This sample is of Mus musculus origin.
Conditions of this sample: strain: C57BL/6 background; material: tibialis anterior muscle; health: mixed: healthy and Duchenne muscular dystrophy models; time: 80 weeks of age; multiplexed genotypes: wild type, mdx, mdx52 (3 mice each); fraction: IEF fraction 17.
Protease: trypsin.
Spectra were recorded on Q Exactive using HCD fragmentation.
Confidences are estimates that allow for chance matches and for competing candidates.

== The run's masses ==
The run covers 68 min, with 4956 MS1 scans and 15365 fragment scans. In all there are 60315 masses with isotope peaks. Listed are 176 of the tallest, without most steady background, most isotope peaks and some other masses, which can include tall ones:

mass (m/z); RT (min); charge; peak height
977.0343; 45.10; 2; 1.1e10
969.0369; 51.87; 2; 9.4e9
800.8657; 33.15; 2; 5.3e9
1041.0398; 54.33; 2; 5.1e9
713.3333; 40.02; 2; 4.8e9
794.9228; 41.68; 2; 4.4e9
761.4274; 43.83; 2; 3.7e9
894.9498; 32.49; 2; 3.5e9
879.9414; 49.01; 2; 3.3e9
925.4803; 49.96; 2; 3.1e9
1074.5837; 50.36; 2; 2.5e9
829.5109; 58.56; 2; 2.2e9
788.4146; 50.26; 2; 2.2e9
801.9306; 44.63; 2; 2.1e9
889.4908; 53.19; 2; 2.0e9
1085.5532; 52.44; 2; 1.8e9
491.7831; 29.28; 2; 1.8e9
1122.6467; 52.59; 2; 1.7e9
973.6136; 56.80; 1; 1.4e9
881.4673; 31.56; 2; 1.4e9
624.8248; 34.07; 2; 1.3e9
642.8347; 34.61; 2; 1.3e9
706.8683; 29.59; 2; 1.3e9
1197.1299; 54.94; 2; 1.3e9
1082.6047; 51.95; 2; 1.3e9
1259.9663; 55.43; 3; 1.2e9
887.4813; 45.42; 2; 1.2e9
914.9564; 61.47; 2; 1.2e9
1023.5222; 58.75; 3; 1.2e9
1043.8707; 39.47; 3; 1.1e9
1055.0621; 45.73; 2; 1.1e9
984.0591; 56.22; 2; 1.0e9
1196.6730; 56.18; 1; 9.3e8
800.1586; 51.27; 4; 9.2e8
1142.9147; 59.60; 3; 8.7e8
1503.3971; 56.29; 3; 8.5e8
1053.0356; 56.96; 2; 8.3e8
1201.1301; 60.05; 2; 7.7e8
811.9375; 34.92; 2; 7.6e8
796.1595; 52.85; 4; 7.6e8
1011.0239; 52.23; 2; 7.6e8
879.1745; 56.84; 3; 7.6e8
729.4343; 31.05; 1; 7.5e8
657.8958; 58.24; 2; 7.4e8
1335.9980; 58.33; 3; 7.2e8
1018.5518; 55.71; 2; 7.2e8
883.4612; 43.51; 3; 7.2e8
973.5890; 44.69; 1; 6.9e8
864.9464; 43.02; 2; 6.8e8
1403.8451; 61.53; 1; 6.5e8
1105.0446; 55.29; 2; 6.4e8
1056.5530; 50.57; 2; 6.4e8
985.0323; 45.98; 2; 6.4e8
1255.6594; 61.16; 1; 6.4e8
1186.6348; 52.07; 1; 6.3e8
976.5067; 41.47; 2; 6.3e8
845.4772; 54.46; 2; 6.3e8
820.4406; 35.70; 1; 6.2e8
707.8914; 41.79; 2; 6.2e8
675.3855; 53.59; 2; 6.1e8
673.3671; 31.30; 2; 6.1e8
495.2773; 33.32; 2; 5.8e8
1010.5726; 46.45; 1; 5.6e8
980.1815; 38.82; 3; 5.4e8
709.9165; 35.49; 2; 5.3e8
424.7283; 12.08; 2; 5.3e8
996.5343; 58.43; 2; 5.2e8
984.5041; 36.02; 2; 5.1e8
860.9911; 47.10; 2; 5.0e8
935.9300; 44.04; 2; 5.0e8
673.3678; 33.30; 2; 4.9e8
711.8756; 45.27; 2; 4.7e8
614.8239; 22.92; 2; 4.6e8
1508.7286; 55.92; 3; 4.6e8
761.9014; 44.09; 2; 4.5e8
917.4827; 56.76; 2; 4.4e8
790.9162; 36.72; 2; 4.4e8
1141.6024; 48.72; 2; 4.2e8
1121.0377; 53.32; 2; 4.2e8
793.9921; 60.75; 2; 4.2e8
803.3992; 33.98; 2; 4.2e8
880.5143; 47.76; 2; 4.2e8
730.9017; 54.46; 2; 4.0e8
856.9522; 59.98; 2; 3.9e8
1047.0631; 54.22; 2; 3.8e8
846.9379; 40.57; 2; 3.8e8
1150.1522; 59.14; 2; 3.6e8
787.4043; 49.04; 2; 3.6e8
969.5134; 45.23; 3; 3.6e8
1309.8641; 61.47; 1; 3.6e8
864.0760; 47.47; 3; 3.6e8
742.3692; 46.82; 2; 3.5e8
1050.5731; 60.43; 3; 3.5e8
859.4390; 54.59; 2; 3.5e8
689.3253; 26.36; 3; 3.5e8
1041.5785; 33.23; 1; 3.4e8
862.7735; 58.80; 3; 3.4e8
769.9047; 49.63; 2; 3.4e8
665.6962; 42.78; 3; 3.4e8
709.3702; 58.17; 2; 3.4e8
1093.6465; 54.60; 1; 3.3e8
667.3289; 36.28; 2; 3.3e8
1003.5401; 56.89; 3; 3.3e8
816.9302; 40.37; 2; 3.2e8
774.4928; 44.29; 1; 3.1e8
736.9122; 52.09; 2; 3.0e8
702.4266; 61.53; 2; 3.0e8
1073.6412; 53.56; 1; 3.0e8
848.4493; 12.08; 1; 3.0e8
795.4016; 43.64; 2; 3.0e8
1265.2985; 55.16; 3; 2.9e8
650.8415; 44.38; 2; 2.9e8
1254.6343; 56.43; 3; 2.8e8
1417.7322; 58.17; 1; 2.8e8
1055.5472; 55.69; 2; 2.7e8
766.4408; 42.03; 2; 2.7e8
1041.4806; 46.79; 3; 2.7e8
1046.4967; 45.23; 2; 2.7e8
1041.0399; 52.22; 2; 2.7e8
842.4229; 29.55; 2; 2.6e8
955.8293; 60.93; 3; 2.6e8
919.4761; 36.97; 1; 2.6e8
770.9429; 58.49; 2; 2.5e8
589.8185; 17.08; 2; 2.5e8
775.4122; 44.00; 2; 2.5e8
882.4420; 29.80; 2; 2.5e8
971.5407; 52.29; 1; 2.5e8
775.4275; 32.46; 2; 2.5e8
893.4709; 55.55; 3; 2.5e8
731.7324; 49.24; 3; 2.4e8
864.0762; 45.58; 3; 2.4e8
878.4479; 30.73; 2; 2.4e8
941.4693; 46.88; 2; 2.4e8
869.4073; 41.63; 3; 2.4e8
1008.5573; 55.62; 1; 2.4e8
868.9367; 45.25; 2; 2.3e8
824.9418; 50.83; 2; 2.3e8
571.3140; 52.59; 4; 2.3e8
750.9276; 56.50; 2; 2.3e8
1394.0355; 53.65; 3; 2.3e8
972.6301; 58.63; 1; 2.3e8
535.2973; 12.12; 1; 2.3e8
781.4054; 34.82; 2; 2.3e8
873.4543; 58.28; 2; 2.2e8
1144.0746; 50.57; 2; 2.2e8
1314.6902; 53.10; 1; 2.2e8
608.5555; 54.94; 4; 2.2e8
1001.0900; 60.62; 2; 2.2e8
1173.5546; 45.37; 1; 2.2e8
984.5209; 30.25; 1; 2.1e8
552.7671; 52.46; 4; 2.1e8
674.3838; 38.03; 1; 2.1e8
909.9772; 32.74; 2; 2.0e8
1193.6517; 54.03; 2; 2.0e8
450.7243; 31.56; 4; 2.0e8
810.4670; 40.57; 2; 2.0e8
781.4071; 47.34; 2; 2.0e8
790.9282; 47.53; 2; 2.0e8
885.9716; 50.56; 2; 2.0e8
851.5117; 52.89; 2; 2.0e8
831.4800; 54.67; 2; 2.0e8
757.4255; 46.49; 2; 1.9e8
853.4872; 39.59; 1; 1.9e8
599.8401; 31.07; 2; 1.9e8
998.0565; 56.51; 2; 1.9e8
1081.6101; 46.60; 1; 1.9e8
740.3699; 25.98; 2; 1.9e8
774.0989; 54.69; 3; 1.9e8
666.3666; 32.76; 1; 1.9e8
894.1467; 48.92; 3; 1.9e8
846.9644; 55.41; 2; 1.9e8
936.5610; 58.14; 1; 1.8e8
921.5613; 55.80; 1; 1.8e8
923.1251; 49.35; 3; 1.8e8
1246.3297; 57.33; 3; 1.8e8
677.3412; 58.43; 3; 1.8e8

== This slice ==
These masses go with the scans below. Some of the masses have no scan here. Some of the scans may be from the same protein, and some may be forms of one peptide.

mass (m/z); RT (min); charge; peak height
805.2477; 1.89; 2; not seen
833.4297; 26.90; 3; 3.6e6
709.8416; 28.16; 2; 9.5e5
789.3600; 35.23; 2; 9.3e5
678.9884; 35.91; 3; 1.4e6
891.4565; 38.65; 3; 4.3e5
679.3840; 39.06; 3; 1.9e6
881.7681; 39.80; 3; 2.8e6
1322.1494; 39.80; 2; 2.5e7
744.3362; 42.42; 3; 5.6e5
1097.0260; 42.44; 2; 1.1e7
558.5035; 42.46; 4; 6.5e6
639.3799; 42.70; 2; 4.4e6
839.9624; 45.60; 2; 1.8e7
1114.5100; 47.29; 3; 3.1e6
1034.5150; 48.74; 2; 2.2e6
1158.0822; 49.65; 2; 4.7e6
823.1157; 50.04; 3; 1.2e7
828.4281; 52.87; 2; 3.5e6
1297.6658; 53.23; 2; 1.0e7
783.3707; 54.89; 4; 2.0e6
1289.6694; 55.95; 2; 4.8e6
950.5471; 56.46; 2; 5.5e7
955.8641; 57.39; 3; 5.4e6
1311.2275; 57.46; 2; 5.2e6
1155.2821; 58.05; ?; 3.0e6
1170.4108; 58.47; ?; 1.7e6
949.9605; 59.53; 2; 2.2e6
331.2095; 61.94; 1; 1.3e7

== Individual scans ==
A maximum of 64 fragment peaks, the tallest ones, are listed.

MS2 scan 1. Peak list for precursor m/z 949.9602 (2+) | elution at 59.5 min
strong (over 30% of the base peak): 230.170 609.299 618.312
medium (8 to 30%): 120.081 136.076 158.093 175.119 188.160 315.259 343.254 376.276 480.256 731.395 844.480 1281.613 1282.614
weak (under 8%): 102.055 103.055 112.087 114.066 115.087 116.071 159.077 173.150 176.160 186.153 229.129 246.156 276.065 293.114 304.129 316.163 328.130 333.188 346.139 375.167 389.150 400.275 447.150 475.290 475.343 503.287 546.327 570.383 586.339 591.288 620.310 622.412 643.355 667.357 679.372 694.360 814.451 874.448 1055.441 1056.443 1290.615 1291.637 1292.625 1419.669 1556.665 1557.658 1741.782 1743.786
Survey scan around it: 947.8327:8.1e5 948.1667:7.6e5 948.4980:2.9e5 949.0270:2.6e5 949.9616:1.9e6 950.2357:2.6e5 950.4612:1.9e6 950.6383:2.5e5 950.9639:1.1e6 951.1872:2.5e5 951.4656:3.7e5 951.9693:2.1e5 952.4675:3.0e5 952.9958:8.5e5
Fragment annotation: 102.055 is Imm-E, 112.087 is Imm-R-NH3, 120.081 is Imm-F, 158.093 is y1-NH3, 159.077 is SA internal, 175.119 is y1, 229.129 is y2-NH3, 230.170 is tag ion, 246.156 is y2, 276.065 is C[Carbamidomethyl]D internal, 315.259 is a1, 316.163 is y3-NH3, 333.188 is y3, 343.254 is b1, 389.150 is C[Carbamidomethyl]DL internal, 447.150 is SD[Dehydrated]FD internal, 475.290 is a2, 480.256 is y4, 503.287 is b2, 591.288 is y5-H2O, 609.299 is y5, 618.312 is b3, 731.395 is b4, 844.480 is b5, 1055.441 is y9, 1056.443 is y9 isotope, 1281.613 is y11, 1282.614 is y11 isotope, 1290.615 is b9, 1419.669 is b10, 1556.665 is y13, 1557.658 is y13 isotope
Best match: [TMT6plex]-IC[Carbamidomethyl]DLLSD[Dehydrated]FDEFSAR
Conf.: 40%
Alternative assignments: [TMT6plex]-IC[Carbamidomethyl]DLLSDFD[Dehydrated]EFSAR (40%); [TMT6plex]-IC[Carbamidomethyl]DLLS[Dehydrated]DFDEFSAR (10%)
These differ only in where the modification sits.

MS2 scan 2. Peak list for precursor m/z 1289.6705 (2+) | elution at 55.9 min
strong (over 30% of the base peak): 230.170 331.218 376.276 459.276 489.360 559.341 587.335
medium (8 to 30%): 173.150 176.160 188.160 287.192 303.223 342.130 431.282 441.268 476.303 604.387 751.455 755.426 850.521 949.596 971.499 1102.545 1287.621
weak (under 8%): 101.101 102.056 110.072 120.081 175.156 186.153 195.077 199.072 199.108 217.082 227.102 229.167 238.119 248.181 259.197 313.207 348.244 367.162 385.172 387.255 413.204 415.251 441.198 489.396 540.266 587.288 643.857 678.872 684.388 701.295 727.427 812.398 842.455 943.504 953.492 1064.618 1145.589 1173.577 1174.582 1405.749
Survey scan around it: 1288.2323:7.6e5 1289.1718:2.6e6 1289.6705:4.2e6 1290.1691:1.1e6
Fragment annotation: 102.056 is Imm-E, 120.081 is Imm-F, 199.072 is SE-H2O internal, 199.108 is PE-CO internal, 217.082 is SE internal, 227.102 is PE internal, 230.170 is tag ion, 303.223 is a1, 331.218 is b1, 342.130 is PED internal, 376.276 is y1, 385.172 is PASE internal, 431.282 is a2, 441.198 is PEDV internal, 441.268 is b2-H2O, 459.276 is b2, 489.360 is y2, 540.266 is PEDVV internal, 559.341 is a3, 587.335 is b3, 604.387 is y3, 684.388 is b4, 727.427 is a5, 751.455 is y4, 755.426 is b5, 842.455 is b6, 850.521 is y5, 943.504 is a7, 949.596 is y6, 953.492 is b7-H2O, 971.499 is b7, 1064.618 is y7, 1102.545 is b8, 1145.589 is a9, 1173.577 is b9, 1174.582 is b9 isotope, 1287.621 is b10
Best match: [TMT6plex]-TQQPASEMANPEDVVFDLK[TMT6plex] via the M+1 peak
Conf.: 99%

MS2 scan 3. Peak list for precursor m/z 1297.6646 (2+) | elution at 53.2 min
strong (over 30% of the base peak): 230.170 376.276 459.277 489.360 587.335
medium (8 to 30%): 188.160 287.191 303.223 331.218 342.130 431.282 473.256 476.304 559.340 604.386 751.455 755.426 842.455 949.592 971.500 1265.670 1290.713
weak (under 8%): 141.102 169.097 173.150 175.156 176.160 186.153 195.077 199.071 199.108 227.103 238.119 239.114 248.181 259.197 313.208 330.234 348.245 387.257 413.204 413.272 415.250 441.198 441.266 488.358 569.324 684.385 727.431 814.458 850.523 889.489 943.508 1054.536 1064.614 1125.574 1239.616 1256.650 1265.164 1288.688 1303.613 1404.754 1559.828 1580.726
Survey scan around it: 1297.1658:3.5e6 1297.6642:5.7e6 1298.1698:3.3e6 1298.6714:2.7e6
Fragment annotation: 141.102 is PA-CO internal, 169.097 is PA internal, 199.108 is PE-CO internal, 227.103 is PE internal, 230.170 is tag ion, 303.223 is a1, 331.218 is b1, 342.130 is PED internal, 376.276 is y1, 431.282 is a2, 441.198 is PEDV internal, 441.266 is b2-H2O, 459.277 is b2, 489.360 is y2, 559.340 is a3, 569.324 is b3-H2O, 587.335 is b3, 604.386 is y3, 684.385 is b4, 727.431 is a5, 751.455 is y4, 755.426 is b5, 814.458 is a6, 842.455 is b6, 850.523 is y5, 943.508 is a7, 949.592 is y6, 971.500 is b7, 1054.536 is b8-CH4SO, 1064.614 is y7, 1125.574 is b9-CH4SO, 1239.616 is b10-CH4SO, 1265.164 is p-CH4SO++, 1265.670 is p-CH4SO++ isotope, 1290.713 is y9, 1303.613 is b10, 1404.754 is y10
Best match: [TMT6plex]-TQQPASEM[Oxidation]ANPEDVVFDLK[TMT6plex] via the M+1 peak
Conf.: 99%

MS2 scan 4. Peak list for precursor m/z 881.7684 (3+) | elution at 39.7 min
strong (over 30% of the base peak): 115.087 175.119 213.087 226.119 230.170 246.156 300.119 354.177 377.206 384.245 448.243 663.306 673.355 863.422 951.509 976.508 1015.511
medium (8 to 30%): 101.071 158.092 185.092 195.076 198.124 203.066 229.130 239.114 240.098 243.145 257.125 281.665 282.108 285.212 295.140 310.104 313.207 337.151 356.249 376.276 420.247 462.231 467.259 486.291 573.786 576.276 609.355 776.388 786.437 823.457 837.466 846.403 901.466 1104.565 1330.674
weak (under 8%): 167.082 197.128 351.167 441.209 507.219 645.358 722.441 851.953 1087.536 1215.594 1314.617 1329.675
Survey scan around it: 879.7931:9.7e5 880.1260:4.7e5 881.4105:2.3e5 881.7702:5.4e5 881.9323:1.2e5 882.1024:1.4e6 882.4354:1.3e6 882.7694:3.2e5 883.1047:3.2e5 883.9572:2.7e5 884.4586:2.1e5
Fragment annotation: 101.071 is Imm-Q, 158.092 is y1-NH3, 167.082 is SP-H2O internal, 175.119 is y1, 185.092 is SP internal, 198.124 is PQ-CO internal, 203.066 is DS internal, 213.087 is PD internal, 226.119 is PQ internal, 229.130 is y2-NH3, 230.170 is tag ion, 246.156 is y2, 257.125 is QQ internal, 282.108 is PDS-H2O internal, 300.119 is PDS internal, 354.177 is PQQ internal, 377.206 is b1, 384.245 is b2-CH4SO, 420.247 is a2, 441.209 is SPQQ internal, 448.243 is b2, 462.231 is y4, 467.259 is PQQI internal, 576.276 is y5, 609.355 is b4-CH4SO, 645.358 is a4, 663.306 is y6, 673.355 is b4, 722.441 is b5-CH4SO, 776.388 is y7, 786.437 is b5, 837.466 is b6-CH4SO, 846.403 is y8-NH3, 863.422 is y8, 901.466 is b6, 951.509 is b7-CH4SO, 976.508 is y9, 1015.511 is b7, 1087.536 is y10-NH3, 1104.565 is y10, 1215.594 is y11-NH3, 1314.617 is b10, 1329.675 is y12, 1330.674 is y12 isotope
Best match: [TMT6plex]-M[Oxidation]APQLDNPDSPQQISISNSEAR
Conf.: 99%

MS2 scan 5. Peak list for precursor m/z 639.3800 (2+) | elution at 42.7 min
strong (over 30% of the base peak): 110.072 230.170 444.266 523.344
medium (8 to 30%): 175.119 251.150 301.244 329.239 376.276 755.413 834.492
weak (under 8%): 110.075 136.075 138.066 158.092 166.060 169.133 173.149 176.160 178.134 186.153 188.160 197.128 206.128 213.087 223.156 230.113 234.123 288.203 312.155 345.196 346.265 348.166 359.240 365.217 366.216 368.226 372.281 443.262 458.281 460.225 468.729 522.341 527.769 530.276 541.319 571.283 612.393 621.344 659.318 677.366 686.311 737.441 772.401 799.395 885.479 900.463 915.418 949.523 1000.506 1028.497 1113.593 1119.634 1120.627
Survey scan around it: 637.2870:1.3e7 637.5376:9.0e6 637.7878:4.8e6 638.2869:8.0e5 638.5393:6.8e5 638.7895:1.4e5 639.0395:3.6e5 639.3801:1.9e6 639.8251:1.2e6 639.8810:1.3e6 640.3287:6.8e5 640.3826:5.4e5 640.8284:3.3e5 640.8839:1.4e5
Fragment annotation: 213.087 is DP internal, 230.170 is tag ion, 301.244 is a1, 312.155 is PAE[Methyl] internal, 329.239 is b1, 376.276 is y1, 444.266 is b2, 523.344 is y2, 541.319 is b3, 737.441 is y4, 755.413 is b5, 834.492 is y5, 949.523 is y6
Best match: [TMT6plex]-VDPAE[Methyl]FK[TMT6plex]
Conf.: 90%

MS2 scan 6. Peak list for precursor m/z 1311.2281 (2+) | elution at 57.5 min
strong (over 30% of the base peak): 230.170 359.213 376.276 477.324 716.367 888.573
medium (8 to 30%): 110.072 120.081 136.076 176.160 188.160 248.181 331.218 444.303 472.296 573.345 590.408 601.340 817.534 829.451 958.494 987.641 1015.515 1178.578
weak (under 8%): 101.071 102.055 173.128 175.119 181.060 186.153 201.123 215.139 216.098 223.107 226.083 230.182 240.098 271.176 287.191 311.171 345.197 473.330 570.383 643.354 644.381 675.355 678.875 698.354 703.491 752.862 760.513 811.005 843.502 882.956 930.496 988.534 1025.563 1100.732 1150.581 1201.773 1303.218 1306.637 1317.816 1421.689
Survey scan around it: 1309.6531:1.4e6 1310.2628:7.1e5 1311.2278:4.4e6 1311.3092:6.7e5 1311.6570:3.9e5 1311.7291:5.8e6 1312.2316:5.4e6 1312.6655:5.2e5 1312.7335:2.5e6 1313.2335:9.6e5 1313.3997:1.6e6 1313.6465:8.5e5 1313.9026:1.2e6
Fragment annotation: 101.071 is Imm-Q, 102.055 is Imm-E, 136.076 is Imm-Y, 215.139 is TI internal, 216.098 is NT internal, 230.170 is tag ion, 331.218 is a1, 359.213 is b1, 376.276 is y1, 444.303 is a2, 472.296 is b2, 477.324 is y2, 573.345 is a3, 590.408 is y3, 601.340 is b3, 698.354 is b4-H2O, 703.491 is y4, 716.367 is b4, 760.513 is y5, 817.534 is y6, 829.451 is b5, 888.573 is y7, 930.496 is a6, 958.494 is b6, 987.641 is y8, 1015.515 is b7, 1100.732 is y9, 1150.581 is a8, 1178.578 is b8, 1201.773 is y10, 1306.637 is b9
Best match: [TMT6plex]-ELEDLEGYQNTIVAGGLITK[TMT6plex]
Conf.: 99%

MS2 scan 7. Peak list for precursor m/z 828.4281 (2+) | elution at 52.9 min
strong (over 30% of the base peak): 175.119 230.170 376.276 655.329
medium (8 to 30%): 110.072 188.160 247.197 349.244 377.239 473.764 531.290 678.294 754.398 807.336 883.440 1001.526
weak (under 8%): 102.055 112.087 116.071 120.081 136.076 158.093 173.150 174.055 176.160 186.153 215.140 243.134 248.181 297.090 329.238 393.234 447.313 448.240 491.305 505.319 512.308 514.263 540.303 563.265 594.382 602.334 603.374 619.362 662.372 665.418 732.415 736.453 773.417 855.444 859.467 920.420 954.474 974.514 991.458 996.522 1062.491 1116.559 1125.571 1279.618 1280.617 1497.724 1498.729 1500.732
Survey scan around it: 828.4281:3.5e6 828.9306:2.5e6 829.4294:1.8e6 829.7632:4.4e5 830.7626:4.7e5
Fragment annotation: 102.055 is Imm-E, 112.087 is Imm-R-NH3, 120.081 is Imm-F, 136.076 is Imm-Y, 158.093 is y1-NH3, 175.119 is y1, 230.170 is tag ion, 349.244 is a1, 377.239 is b1, 512.308 is a2, 514.263 is y4-NH3, 531.290 is y4, 540.303 is b2, 655.329 is b3, 754.398 is b4, 773.417 is y6, 855.444 is a5, 883.440 is b5, 996.522 is b6, 1001.526 is y8, 1116.559 is y9, 1125.571 is b7, 1279.618 is y10, 1280.617 is y10 isotope
Best match: [TMT6plex]-FYDVELENLER
Conf.: 99%

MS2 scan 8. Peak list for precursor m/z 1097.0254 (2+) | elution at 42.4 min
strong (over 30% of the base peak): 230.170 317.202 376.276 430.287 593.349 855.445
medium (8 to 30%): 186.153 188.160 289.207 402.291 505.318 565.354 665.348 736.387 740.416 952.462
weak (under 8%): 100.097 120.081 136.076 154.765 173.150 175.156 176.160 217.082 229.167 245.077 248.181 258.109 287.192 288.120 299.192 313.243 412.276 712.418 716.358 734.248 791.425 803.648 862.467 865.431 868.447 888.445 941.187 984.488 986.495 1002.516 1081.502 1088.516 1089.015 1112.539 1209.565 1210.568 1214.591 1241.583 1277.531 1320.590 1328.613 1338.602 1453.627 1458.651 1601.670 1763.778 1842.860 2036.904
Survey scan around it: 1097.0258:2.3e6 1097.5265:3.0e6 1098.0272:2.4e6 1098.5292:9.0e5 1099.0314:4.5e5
Fragment annotation: 120.081 is Imm-F, 136.076 is Imm-Y, 217.082 is ES internal, 230.170 is tag ion, 245.077 is DE internal, 258.109 is EQ internal, 288.120 is SEA internal, 289.207 is a1, 317.202 is b1, 376.276 is y1, 402.291 is a2, 412.276 is b2-H2O, 430.287 is b2, 505.318 is y2, 565.354 is a3, 593.349 is b3, 665.348 is y3, 712.418 is a4, 736.387 is y4, 740.416 is b4, 855.445 is b5, 865.431 is y5, 952.462 is y6, 984.488 is b6, 1081.502 is y7, 1088.516 is p-NH3++, 1089.015 is p-NH3++ isotope, 1112.539 is b7, 1209.565 is y8, 1241.583 is b8, 1320.590 is y9-H2O, 1328.613 is b9, 1338.602 is y9, 1453.627 is y10, 1763.778 is y12
Best match: [TMT6plex]-SLYFDEQESEAC[Carbamidomethyl]EK[TMT6plex]
Conf.: 99%

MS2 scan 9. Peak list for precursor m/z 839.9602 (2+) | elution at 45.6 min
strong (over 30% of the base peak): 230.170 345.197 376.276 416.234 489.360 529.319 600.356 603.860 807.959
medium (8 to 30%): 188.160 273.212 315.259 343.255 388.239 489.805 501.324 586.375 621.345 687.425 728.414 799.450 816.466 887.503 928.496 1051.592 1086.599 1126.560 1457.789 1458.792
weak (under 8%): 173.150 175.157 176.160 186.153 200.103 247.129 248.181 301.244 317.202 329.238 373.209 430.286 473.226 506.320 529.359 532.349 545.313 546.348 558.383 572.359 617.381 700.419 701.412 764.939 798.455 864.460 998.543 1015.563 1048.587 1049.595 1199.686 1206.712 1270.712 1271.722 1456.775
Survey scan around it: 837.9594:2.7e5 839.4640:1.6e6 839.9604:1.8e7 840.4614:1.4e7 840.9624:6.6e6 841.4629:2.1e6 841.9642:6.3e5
Fragment annotation: 200.103 is AQ internal, 230.170 is tag ion, 317.202 is a1, 345.197 is b1, 376.276 is y1, 388.239 is a2, 416.234 is b2, 489.360 is y2, 501.324 is a3, 529.319 is b3, 572.359 is a4, 586.375 is y3-H2O, 600.356 is b4, 687.425 is y4-CH4SO, 700.419 is a5, 728.414 is b5, 799.450 is b6, 807.959 is p-CH4SO++, 816.466 is y5-CH4SO, 887.503 is y6-CH4SO, 928.496 is b7, 1015.563 is y7-CH4SO, 1086.599 is y8-CH4SO, 1126.560 is b9-CH4SO, 1199.686 is y9-CH4SO
Best match: [TMT6plex]-DAIAQAEM[Oxidation]DLK[TMT6plex]
Conf.: 99%

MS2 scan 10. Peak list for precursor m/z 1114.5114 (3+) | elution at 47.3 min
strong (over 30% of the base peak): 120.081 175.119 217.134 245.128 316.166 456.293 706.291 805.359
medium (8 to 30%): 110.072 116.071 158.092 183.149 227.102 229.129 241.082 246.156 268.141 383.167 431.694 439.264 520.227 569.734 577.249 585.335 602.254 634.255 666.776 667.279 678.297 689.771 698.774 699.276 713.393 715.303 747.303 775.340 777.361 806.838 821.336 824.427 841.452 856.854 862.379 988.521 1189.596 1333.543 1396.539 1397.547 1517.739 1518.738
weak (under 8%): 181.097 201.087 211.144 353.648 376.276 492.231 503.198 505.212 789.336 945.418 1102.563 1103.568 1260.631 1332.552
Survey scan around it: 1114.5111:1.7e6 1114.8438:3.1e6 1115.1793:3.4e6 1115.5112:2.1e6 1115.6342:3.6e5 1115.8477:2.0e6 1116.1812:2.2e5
Fragment annotation: 110.072 is Imm-H, 120.081 is Imm-F, 158.092 is y1-NH3, 175.119 is y1, 183.149 is PI-CO internal, 201.087 is AE internal, 211.144 is PI internal, 217.134 is PF-CO internal, 227.102 is EP internal, 229.129 is y2-NH3, 245.128 is PF internal, 246.156 is y2, 316.166 is PFA internal, 353.648 is b4++, 431.694 is b6++, 439.264 is y4-NH3, 456.293 is y4, 505.212 is b7++, 569.734 is b8++, 585.335 is y5, 634.255 is b9++, 689.771 is b10-H2O++, 698.774 is b10++, 699.276 is b10++ isotope, 713.393 is y6, 747.303 is b11++, 805.359 is b5, 824.427 is y7-NH3, 841.452 is y7, 862.379 is b6, 988.521 is y8, 1102.563 is y9, 1103.568 is y9 isotope, 1189.596 is y10, 1260.631 is y11, 1396.539 is b10, 1397.547 is b10 isotope, 1517.739 is y14, 1518.738 is y14 isotope
Best match: [TMT6plex]-DHGEVGM[Oxidation]EEEPFALGAEASNFQQEPIAR plus a potassium ion in place of a proton (+37.956 Da), site not determined
Conf.: 90%

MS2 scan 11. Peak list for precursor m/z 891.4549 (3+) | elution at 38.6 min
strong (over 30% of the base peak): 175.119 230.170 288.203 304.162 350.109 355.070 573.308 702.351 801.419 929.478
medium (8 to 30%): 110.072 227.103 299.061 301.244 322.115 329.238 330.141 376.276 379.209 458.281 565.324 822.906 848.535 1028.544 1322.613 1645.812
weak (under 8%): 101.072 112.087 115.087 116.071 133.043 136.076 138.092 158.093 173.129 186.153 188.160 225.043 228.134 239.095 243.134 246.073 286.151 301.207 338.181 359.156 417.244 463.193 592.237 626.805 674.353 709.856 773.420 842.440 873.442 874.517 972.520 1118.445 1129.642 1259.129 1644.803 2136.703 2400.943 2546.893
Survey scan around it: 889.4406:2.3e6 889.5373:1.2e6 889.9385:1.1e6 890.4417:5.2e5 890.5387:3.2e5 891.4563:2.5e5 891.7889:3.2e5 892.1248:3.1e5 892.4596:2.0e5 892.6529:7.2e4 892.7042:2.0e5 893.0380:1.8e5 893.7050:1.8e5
Fragment annotation: 101.072 is Imm-Q, 112.087 is Imm-R-NH3, 133.043 is Imm-C(cam), 158.093 is y1-NH3, 175.119 is y1, 230.170 is tag ion, 288.203 is y2, 301.244 is a1, 329.238 is b1, 417.244 is y3, 458.281 is b2, 565.324 is y7++, 573.308 is b3, 674.353 is a4, 702.351 is b4, 709.856 is y9++, 773.420 is a5, 801.419 is b5, 822.906 is y11++, 842.440 is PEK[TMT6plex]EE internal, 929.478 is b6, 1028.544 is b7, 1129.642 is y7, 1644.803 is y11
Best match: [TMT6plex]-VEDEVQVPEC[Carbamidomethyl]EPEK[TMT6plex]EEIR
Conf.: 99%

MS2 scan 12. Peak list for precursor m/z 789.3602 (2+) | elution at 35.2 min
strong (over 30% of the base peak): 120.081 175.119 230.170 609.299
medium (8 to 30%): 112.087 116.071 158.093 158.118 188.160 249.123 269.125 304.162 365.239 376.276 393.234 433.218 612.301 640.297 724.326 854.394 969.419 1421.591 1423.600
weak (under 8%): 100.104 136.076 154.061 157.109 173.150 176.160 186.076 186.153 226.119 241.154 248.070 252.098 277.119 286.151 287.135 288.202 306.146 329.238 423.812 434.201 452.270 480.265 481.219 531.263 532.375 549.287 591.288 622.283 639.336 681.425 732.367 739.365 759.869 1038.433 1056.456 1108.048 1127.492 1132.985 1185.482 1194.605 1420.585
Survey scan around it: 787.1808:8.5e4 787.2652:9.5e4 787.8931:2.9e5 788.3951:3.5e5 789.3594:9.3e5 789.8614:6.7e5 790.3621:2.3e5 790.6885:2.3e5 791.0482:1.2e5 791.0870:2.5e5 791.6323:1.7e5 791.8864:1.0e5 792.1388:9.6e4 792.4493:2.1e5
Fragment annotation: 112.087 is Imm-R-NH3, 120.081 is Imm-F, 136.076 is Imm-Y, 157.109 is y1-H2O, 158.093 is y1-NH3, 175.119 is y1, 230.170 is tag ion, 248.070 is SC[Carbamidomethyl] internal, 249.123 is FE-CO internal, 277.119 is FE internal, 286.151 is y2-H2O, 287.135 is y2-NH3, 304.162 is y2, 306.146 is SAF internal, 365.239 is a1, 393.234 is b1, 433.218 is y3-H2O, 434.201 is y3-NH3, 452.270 is a2, 480.265 is b2, 591.288 is y5-H2O, 609.299 is y5, 612.301 is a3, 622.283 is b3-H2O, 640.297 is b3, 724.326 is y6, 739.365 is b4, 854.394 is b5, 969.419 is b6, 1038.433 is b7-H2O, 1056.456 is b7, 1127.492 is b8, 1185.482 is y10
Best match: [TMT6plex]-YSC[Carbamidomethyl]VDDSAFER
Conf.: 99%

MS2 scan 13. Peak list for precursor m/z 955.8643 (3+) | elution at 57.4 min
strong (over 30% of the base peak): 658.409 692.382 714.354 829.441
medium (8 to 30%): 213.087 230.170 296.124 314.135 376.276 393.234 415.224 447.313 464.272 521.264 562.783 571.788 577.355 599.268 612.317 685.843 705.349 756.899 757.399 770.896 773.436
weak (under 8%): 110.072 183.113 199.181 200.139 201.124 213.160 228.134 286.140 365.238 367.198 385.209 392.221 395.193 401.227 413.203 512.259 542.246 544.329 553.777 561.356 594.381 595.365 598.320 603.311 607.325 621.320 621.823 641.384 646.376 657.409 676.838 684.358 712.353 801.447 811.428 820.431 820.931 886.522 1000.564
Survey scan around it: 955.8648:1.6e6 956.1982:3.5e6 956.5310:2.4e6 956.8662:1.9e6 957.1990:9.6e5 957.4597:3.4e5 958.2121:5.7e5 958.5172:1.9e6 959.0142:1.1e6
Fragment annotation: 110.072 is Imm-H, 183.113 is TV-H2O internal, 200.139 is IN-CO internal, 201.124 is TV internal, 213.087 is PD internal, 213.160 is LV internal, 228.134 is IN internal, 230.170 is tag ion, 286.140 is VEG internal, 296.124 is PDT-H2O internal, 314.135 is PDT internal, 365.238 is a1, 376.276 is y1, 393.234 is b1, 413.203 is PDTV internal, 415.224 is b5++, 447.313 is y2, 464.272 is b2, 512.259 is b7-H2O++, 521.264 is b7++, 542.246 is PDTVE internal, 544.329 is y3-NH3, 561.356 is y3, 562.783 is b8-H2O++, 571.788 is b8++, 577.355 is b3, 599.268 is PDTVEG internal, 612.317 is b9-H2O++, 621.320 is b9++, 621.823 is b9++ isotope, 641.384 is y4-NH3, 658.409 is y4, 676.838 is b10-H2O++, 685.843 is b10++, 692.382 is b4, 705.349 is b11-H2O++, 714.354 is b11++, 770.896 is b12++, 773.436 is y5, 801.447 is a5, 811.428 is b5-H2O, 820.431 is b13++, 820.931 is b13++ isotope, 829.441 is b5, 886.522 is y6, 1000.564 is y7
Best match: [TMT6plex]-YALN[Deamidated]HPDTVEGLVLINIDPNAK[TMT6plex]
Conf.: 99%

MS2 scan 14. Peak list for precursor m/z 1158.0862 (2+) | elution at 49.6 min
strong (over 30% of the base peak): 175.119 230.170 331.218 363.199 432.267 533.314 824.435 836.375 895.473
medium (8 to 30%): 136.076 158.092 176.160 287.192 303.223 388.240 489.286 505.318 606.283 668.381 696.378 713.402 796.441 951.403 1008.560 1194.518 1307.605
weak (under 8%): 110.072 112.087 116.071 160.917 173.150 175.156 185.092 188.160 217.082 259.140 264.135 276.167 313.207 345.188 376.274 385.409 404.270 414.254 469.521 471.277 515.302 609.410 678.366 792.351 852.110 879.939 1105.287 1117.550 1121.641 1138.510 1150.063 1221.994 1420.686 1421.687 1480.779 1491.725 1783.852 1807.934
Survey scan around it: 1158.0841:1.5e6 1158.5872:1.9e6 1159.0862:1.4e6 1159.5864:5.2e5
Fragment annotation: 112.087 is Imm-R-NH3, 136.076 is Imm-Y, 158.092 is y1-NH3, 175.119 is y1, 217.082 is DT internal, 230.170 is tag ion, 259.140 is y2-NH3, 276.167 is y2, 303.223 is a1, 331.218 is b1, 345.188 is y3-H2O, 363.199 is y3, 404.270 is a2, 414.254 is b2-H2O, 432.267 is b2, 505.318 is a3, 515.302 is b3-H2O, 533.314 is b3, 606.283 is y5, 668.381 is a4, 678.366 is b4-H2O, 696.378 is b4, 796.441 is a5, 824.435 is b5, 836.375 is y7, 895.473 is b6, 951.403 is y8, 1008.560 is b7, 1121.641 is b8, 1194.518 is y11, 1307.605 is y12, 1420.686 is y13, 1421.687 is y13 isotope, 1491.725 is y14
Best match: [TMT6plex]-TTTYQALLGSVDTEQDSTR
Conf.: 99%

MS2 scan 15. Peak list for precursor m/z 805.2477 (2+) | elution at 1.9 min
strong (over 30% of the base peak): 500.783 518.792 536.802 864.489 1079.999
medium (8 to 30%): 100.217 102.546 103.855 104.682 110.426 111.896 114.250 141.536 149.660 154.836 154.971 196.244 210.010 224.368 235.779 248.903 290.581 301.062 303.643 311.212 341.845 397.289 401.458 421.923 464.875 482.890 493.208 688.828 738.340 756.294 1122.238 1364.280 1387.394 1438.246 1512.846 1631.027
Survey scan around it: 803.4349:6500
Fragment annotation: none made
Best match: no peptide assigned

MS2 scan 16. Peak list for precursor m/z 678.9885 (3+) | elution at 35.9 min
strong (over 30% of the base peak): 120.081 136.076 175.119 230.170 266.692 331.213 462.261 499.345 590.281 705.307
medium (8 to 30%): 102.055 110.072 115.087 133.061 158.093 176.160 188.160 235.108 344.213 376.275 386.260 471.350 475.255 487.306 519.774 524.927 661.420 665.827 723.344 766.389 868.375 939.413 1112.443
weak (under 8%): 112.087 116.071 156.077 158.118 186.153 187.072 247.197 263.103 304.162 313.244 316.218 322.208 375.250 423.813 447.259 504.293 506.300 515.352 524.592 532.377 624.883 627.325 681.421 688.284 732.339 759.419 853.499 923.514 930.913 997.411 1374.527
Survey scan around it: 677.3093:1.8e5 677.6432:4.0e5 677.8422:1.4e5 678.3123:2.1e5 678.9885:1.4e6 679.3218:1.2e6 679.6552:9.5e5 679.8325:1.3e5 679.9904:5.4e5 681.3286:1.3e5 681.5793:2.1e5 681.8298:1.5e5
Fragment annotation: 102.055 is Imm-E, 112.087 is Imm-R-NH3, 120.081 is Imm-F, 136.076 is Imm-Y, 158.093 is y1-NH3, 175.119 is y1, 230.170 is tag ion, 235.108 is DF-CO internal, 263.103 is DF internal, 266.692 is y2++, 316.218 is a1, 322.208 is y3-H2O++, 331.213 is y3++, 344.213 is b1, 447.259 is a2, 462.261 is y5++, 475.255 is b2, 487.306 is EK[TMT6plex] internal, 515.352 is y2-NH3, 519.774 is y6++, 532.377 is y2, 590.281 is b3, 661.420 is y3, 665.827 is y8++, 688.284 is b4-NH3, 705.307 is b4, 723.344 is y9++, 759.419 is y4-NH3, 868.375 is b5, 923.514 is y5, 997.411 is b6, 1112.443 is b7, 1374.527 is b9
Best match: [TMT6plex]-NMDDYEDFDEK[TMT6plex]R
Conf.: 99%

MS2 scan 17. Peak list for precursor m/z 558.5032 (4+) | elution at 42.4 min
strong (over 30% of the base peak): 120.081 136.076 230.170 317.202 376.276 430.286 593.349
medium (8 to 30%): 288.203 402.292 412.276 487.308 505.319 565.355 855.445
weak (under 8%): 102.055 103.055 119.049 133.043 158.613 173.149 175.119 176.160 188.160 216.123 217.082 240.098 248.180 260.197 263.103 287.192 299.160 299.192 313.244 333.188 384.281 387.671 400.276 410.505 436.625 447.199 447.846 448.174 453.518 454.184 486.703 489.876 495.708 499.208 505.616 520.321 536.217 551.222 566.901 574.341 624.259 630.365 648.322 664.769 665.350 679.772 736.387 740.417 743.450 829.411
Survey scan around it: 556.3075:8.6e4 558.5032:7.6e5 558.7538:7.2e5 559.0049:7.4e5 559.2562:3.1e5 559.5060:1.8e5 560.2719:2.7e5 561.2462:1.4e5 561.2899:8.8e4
Compared with scan 8, this peptide measures about 37.95 Da heavier. Recurring here: scan 8's b2, b3, b4, b5, y1, y2, y3 and y4.
Fragment annotation: 102.055 is Imm-E, 120.081 is Imm-F, 133.043 is Imm-C(cam), 136.076 is Imm-Y, 217.082 is ES internal, 230.170 is tag ion, 263.103 is FD internal, 317.202 is b1, 376.276 is y1, 402.292 is a2, 412.276 is b2-H2O, 430.286 is b2, 486.703 is y6-H2O++, 487.308 is y2-H2O, 495.708 is y6++, 505.319 is y2, 551.222 is y7-H2O++, 565.355 is a3, 593.349 is b3, 624.259 is y8++, 648.322 is y3-NH3, 665.350 is y3, 679.772 is y9-H2O++, 736.387 is y4, 740.417 is b4, 855.445 is b5
Best match: [TMT6plex]-SLYFDEQESEAC[Carbamidomethyl]EK[TMT6plex] and a calcium ion in place of two protons (+37.947 Da), position not fixed by the fragments
Conf.: 90%

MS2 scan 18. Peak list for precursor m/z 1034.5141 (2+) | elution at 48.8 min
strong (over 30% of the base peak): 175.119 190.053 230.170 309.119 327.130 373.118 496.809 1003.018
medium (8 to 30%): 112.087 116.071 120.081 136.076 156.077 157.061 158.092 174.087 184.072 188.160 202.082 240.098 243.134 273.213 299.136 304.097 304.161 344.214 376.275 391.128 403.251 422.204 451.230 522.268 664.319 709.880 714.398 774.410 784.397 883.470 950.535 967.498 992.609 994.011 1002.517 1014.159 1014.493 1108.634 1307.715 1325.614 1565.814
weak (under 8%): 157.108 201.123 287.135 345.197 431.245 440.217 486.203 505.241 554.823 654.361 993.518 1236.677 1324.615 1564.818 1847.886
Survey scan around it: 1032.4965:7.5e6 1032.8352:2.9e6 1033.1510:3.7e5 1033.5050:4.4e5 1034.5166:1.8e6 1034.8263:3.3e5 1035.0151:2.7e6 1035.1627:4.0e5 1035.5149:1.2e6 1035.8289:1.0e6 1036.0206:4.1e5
Fragment annotation: 112.087 is Imm-R-NH3, 120.081 is Imm-F, 157.108 is y1-H2O, 158.092 is y1-NH3, 175.119 is y1, 190.053 is b1, 230.170 is tag ion, 240.098 is b2-CH4SO, 287.135 is y2-NH3, 304.097 is b2, 304.161 is y2, 327.130 is b3-CH4SO, 373.118 is b3-H2O, 391.128 is b3, 440.217 is b4-CH4SO, 451.230 is y3, 486.203 is b4-H2O, 505.241 is y4-NH3, 522.268 is y4, 654.361 is y9++, 709.880 is y10-NH3++, 992.609 is y6, 1002.517 is p-CH4SO++, 1003.018 is p-CH4SO++ isotope, 1236.677 is y8, 1307.715 is y9, 1564.818 is y11, 1565.814 is y11 isotope
Best match: [Acetyl]-M[Oxidation]NSLEQAEDLK[TMT6plex]AFER
Conf.: 99%

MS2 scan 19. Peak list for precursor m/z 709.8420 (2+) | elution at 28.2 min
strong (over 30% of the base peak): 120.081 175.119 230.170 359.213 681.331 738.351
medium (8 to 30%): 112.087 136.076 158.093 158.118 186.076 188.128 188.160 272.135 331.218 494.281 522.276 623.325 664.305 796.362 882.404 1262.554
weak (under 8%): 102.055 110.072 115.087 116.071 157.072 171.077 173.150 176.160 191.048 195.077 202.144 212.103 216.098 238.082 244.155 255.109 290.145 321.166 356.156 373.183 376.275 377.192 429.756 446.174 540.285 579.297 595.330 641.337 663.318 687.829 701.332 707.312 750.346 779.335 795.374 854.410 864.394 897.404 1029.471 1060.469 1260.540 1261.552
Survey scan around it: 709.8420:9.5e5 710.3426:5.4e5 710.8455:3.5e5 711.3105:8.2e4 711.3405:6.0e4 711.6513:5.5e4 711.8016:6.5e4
Fragment annotation: 102.055 is Imm-E, 112.087 is Imm-R-NH3, 120.081 is Imm-F, 136.076 is Imm-Y, 158.093 is y1-NH3, 175.119 is y1, 216.098 is TN internal, 230.170 is tag ion, 272.135 is y2-NH3, 331.218 is a1, 359.213 is b1, 373.183 is y3-NH3, 494.281 is a2, 522.276 is b2, 595.330 is a3, 623.325 is b3, 663.318 is y6-H2O, 664.305 is y6-NH3, 681.331 is y6, 701.332 is p-NH3++, 738.351 is b4, 779.335 is y7-NH3, 795.374 is b5, 796.362 is y7, 854.410 is a6, 864.394 is b6-H2O, 882.404 is b6, 897.404 is y8, 1029.471 is b7, 1060.469 is y9
Best match: [TMT6plex]-EYTDGSFTNR
Conf.: 99%

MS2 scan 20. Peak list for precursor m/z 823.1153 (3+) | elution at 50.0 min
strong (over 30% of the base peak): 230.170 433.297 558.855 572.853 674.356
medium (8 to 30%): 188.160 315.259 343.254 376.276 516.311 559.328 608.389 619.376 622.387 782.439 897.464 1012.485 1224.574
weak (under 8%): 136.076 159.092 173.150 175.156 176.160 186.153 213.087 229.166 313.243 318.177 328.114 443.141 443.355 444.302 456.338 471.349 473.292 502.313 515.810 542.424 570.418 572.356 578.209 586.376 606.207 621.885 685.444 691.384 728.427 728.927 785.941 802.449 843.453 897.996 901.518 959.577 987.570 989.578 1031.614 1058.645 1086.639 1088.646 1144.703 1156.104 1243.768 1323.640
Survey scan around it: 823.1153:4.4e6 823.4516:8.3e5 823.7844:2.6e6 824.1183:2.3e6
Fragment annotation: 136.076 is Imm-Y, 159.092 is Imm-W, 213.087 is PD internal, 230.170 is tag ion, 315.259 is a1, 328.114 is PDD internal, 343.254 is b1, 376.276 is y1, 433.297 is y2, 443.141 is PDDD internal, 443.355 is K[TMT6plex]L-CO internal, 444.302 is b2, 471.349 is K[TMT6plex]L internal, 473.292 is DK[TMT6plex] internal, 516.311 is b5++, 559.328 is b3, 570.418 is K[TMT6plex]LV internal, 572.853 is b6++, 586.376 is DK[TMT6plex]L internal, 606.207 is PDDDY internal, 619.376 is y3, 622.387 is b7++, 674.356 is b4, 685.444 is DK[TMT6plex]LV internal, 728.427 is b9++, 728.927 is b9++ isotope, 782.439 is y4, 785.941 is b10++, 843.453 is b11++, 897.464 is y5, 1012.485 is y6, 1031.614 is b5, 1144.703 is b6, 1224.574 is y8, 1243.768 is b7, 1323.640 is y9
Best match: [TMT6plex]-LTDDK[TMT6plex]LVPDDDYWGK[TMT6plex]
Conf.: 99%

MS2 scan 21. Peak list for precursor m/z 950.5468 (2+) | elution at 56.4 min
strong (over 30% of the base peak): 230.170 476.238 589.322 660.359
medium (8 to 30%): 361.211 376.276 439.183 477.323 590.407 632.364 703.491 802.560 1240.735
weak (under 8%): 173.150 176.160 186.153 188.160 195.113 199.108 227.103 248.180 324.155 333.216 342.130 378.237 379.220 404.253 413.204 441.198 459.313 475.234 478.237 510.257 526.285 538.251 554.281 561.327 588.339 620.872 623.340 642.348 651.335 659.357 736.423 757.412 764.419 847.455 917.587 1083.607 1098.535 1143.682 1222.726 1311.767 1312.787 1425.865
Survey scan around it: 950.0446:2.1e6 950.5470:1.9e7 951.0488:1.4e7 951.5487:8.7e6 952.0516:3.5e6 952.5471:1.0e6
Fragment annotation: 195.113 is PP internal, 199.108 is PE-CO internal, 227.103 is PE internal, 230.170 is tag ion, 324.155 is PPE internal, 333.216 is a1, 342.130 is PED internal, 361.211 is b1, 376.276 is y1, 439.183 is PPED internal, 441.198 is PEDV internal, 459.313 is y2-H2O, 476.238 is b2, 477.323 is y2, 538.251 is PPEDV internal, 554.281 is PEDVL internal, 561.327 is a3, 589.322 is b3, 590.407 is y3, 620.872 is y9++, 632.364 is a4, 642.348 is b4-H2O, 651.335 is PPEDVL internal, 660.359 is b4, 703.491 is y4, 757.412 is b5, 802.560 is y5, 917.587 is y6, 1098.535 is b8, 1143.682 is y8, 1222.726 is y9-H2O, 1240.735 is y9, 1311.767 is y10
Best match: [TMT6plex]-MDLAPPEDVLLTK[TMT6plex]
Conf.: 99%

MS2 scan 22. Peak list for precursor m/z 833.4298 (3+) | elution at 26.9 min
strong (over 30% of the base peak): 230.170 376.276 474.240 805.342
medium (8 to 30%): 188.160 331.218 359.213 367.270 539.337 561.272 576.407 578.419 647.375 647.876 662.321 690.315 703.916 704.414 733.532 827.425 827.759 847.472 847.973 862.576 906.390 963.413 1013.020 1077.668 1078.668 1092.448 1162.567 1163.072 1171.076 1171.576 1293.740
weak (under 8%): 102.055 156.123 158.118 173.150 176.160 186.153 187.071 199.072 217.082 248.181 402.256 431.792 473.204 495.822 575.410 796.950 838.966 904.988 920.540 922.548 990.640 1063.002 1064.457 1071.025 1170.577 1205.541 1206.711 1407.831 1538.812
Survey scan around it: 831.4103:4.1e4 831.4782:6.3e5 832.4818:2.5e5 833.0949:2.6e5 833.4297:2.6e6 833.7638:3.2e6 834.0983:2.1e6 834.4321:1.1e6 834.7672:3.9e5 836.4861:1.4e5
Fragment annotation: 102.055 is Imm-E, 187.071 is GE internal, 199.072 is SE-H2O internal, 217.082 is SE internal, 230.170 is tag ion, 331.218 is a1, 359.213 is b1, 367.270 is y2++, 376.276 is y1, 431.792 is y3++, 474.240 is b2, 495.822 is y4++, 539.337 is y5++, 561.272 is b3, 647.375 is y7++, 647.876 is y7++ isotope, 662.321 is a4, 690.315 is b4, 703.916 is y8++, 704.414 is y8++ isotope, 733.532 is y2, 796.950 is y10++, 805.342 is b5, 827.425 is p-H2O+++, 827.759 is p-NH3+++, 838.966 is y11-NH3++, 847.472 is y11++, 847.973 is y11++ isotope, 862.576 is y3, 904.988 is y12++, 906.390 is b6, 963.413 is b7, 990.640 is y4, 1013.020 is y14++, 1064.457 is a8, 1077.668 is y5, 1078.668 is y5 isotope, 1092.448 is b8, 1205.541 is b9, 1206.711 is y6, 1293.740 is y7
Best match: [TMT6plex]-EDSEDTGELSESQEK[TMT6plex]K[TMT6plex]
Conf.: 99%

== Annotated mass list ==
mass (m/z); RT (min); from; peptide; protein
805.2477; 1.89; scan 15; unassigned; -
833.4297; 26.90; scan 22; [TMT6plex]-EDSEDTGELSESQEK[TMT6plex]K[TMT6plex]; Sh3bgr
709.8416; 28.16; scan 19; [TMT6plex]-EYTDGSFTNR; Cp
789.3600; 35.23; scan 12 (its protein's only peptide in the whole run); [TMT6plex]-YSC[Carbamidomethyl]VDDSAFER; Pcif1 (rests on one peptide)
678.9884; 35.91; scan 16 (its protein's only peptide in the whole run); [TMT6plex]-NMDDYEDFDEK[TMT6plex]R; Lmbrd2 (rests on one peptide)
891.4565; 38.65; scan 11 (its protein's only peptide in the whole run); [TMT6plex]-VEDEVQVPEC[Carbamidomethyl]EPEK[TMT6plex]EEIR; Kank1 (rests on one peptide)
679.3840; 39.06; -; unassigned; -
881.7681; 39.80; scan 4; [TMT6plex]-M[Oxidation]APQLDNPDSPQQISISNSEAR; Lama2
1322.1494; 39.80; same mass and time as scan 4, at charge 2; [TMT6plex]-M[Oxidation]APQLDNPDSPQQISISNSEAR; Lama2
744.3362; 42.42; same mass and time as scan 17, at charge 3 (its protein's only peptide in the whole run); [TMT6plex]-SLYFDEQESEAC[Carbamidomethyl]EK[TMT6plex] with a calcium ion in place of two protons (+37.947 Da); the site is not settled; Usp4 (rests on one peptide)
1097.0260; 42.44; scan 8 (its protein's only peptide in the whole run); [TMT6plex]-SLYFDEQESEAC[Carbamidomethyl]EK[TMT6plex]; Usp4 (rests on one peptide)
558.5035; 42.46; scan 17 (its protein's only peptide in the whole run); [TMT6plex]-SLYFDEQESEAC[Carbamidomethyl]EK[TMT6plex] with a calcium ion in place of two protons (+37.947 Da); the site is not settled; Usp4 (rests on one peptide)
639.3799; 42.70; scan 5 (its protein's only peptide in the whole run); [TMT6plex]-VDPAE[Methyl]FK[TMT6plex]; Prr30 (rests on one peptide)
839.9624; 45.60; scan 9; [TMT6plex]-DAIAQAEM[Oxidation]DLK[TMT6plex]; Mcu
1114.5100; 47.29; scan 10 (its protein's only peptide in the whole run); [TMT6plex]-DHGEVGM[Oxidation]EEEPFALGAEASNFQQEPIAR with a potassium ion in place of a proton (+37.956 Da); the site is not settled; Synpo (rests on one peptide)
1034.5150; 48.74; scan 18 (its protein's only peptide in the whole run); [Acetyl]-M[Oxidation]NSLEQAEDLK[TMT6plex]AFER; Cnep1r1 (rests on one peptide)
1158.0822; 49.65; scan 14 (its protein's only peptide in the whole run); [TMT6plex]-TTTYQALLGSVDTEQDSTR; Ganc (rests on one peptide)
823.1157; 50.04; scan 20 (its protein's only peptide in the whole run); [TMT6plex]-LTDDK[TMT6plex]LVPDDDYWGK[TMT6plex]; Svil (rests on one peptide)
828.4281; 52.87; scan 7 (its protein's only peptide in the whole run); [TMT6plex]-FYDVELENLER; Stk10 (rests on one peptide)
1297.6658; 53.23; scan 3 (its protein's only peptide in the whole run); [TMT6plex]-TQQPASEM[Oxidation]ANPEDVVFDLK[TMT6plex] via the M+1 peak; Ttn (rests on one peptide)
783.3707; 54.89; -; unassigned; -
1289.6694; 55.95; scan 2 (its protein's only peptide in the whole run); [TMT6plex]-TQQPASEMANPEDVVFDLK[TMT6plex] via the M+1 peak; Ttn (rests on one peptide)
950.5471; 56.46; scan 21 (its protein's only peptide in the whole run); [TMT6plex]-MDLAPPEDVLLTK[TMT6plex]; Map4 (rests on one peptide)
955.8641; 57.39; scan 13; [TMT6plex]-YALN[Deamidated]HPDTVEGLVLINIDPNAK[TMT6plex]; Ndrg2
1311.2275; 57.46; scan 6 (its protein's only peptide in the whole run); [TMT6plex]-ELEDLEGYQNTIVAGGLITK[TMT6plex]; Prpf40a (rests on one peptide)
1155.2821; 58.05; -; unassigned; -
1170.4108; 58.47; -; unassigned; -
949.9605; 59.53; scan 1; [TMT6plex]-IC[Carbamidomethyl]DLLSD[Dehydrated]FDEFSAR (site uncertain); Adss1
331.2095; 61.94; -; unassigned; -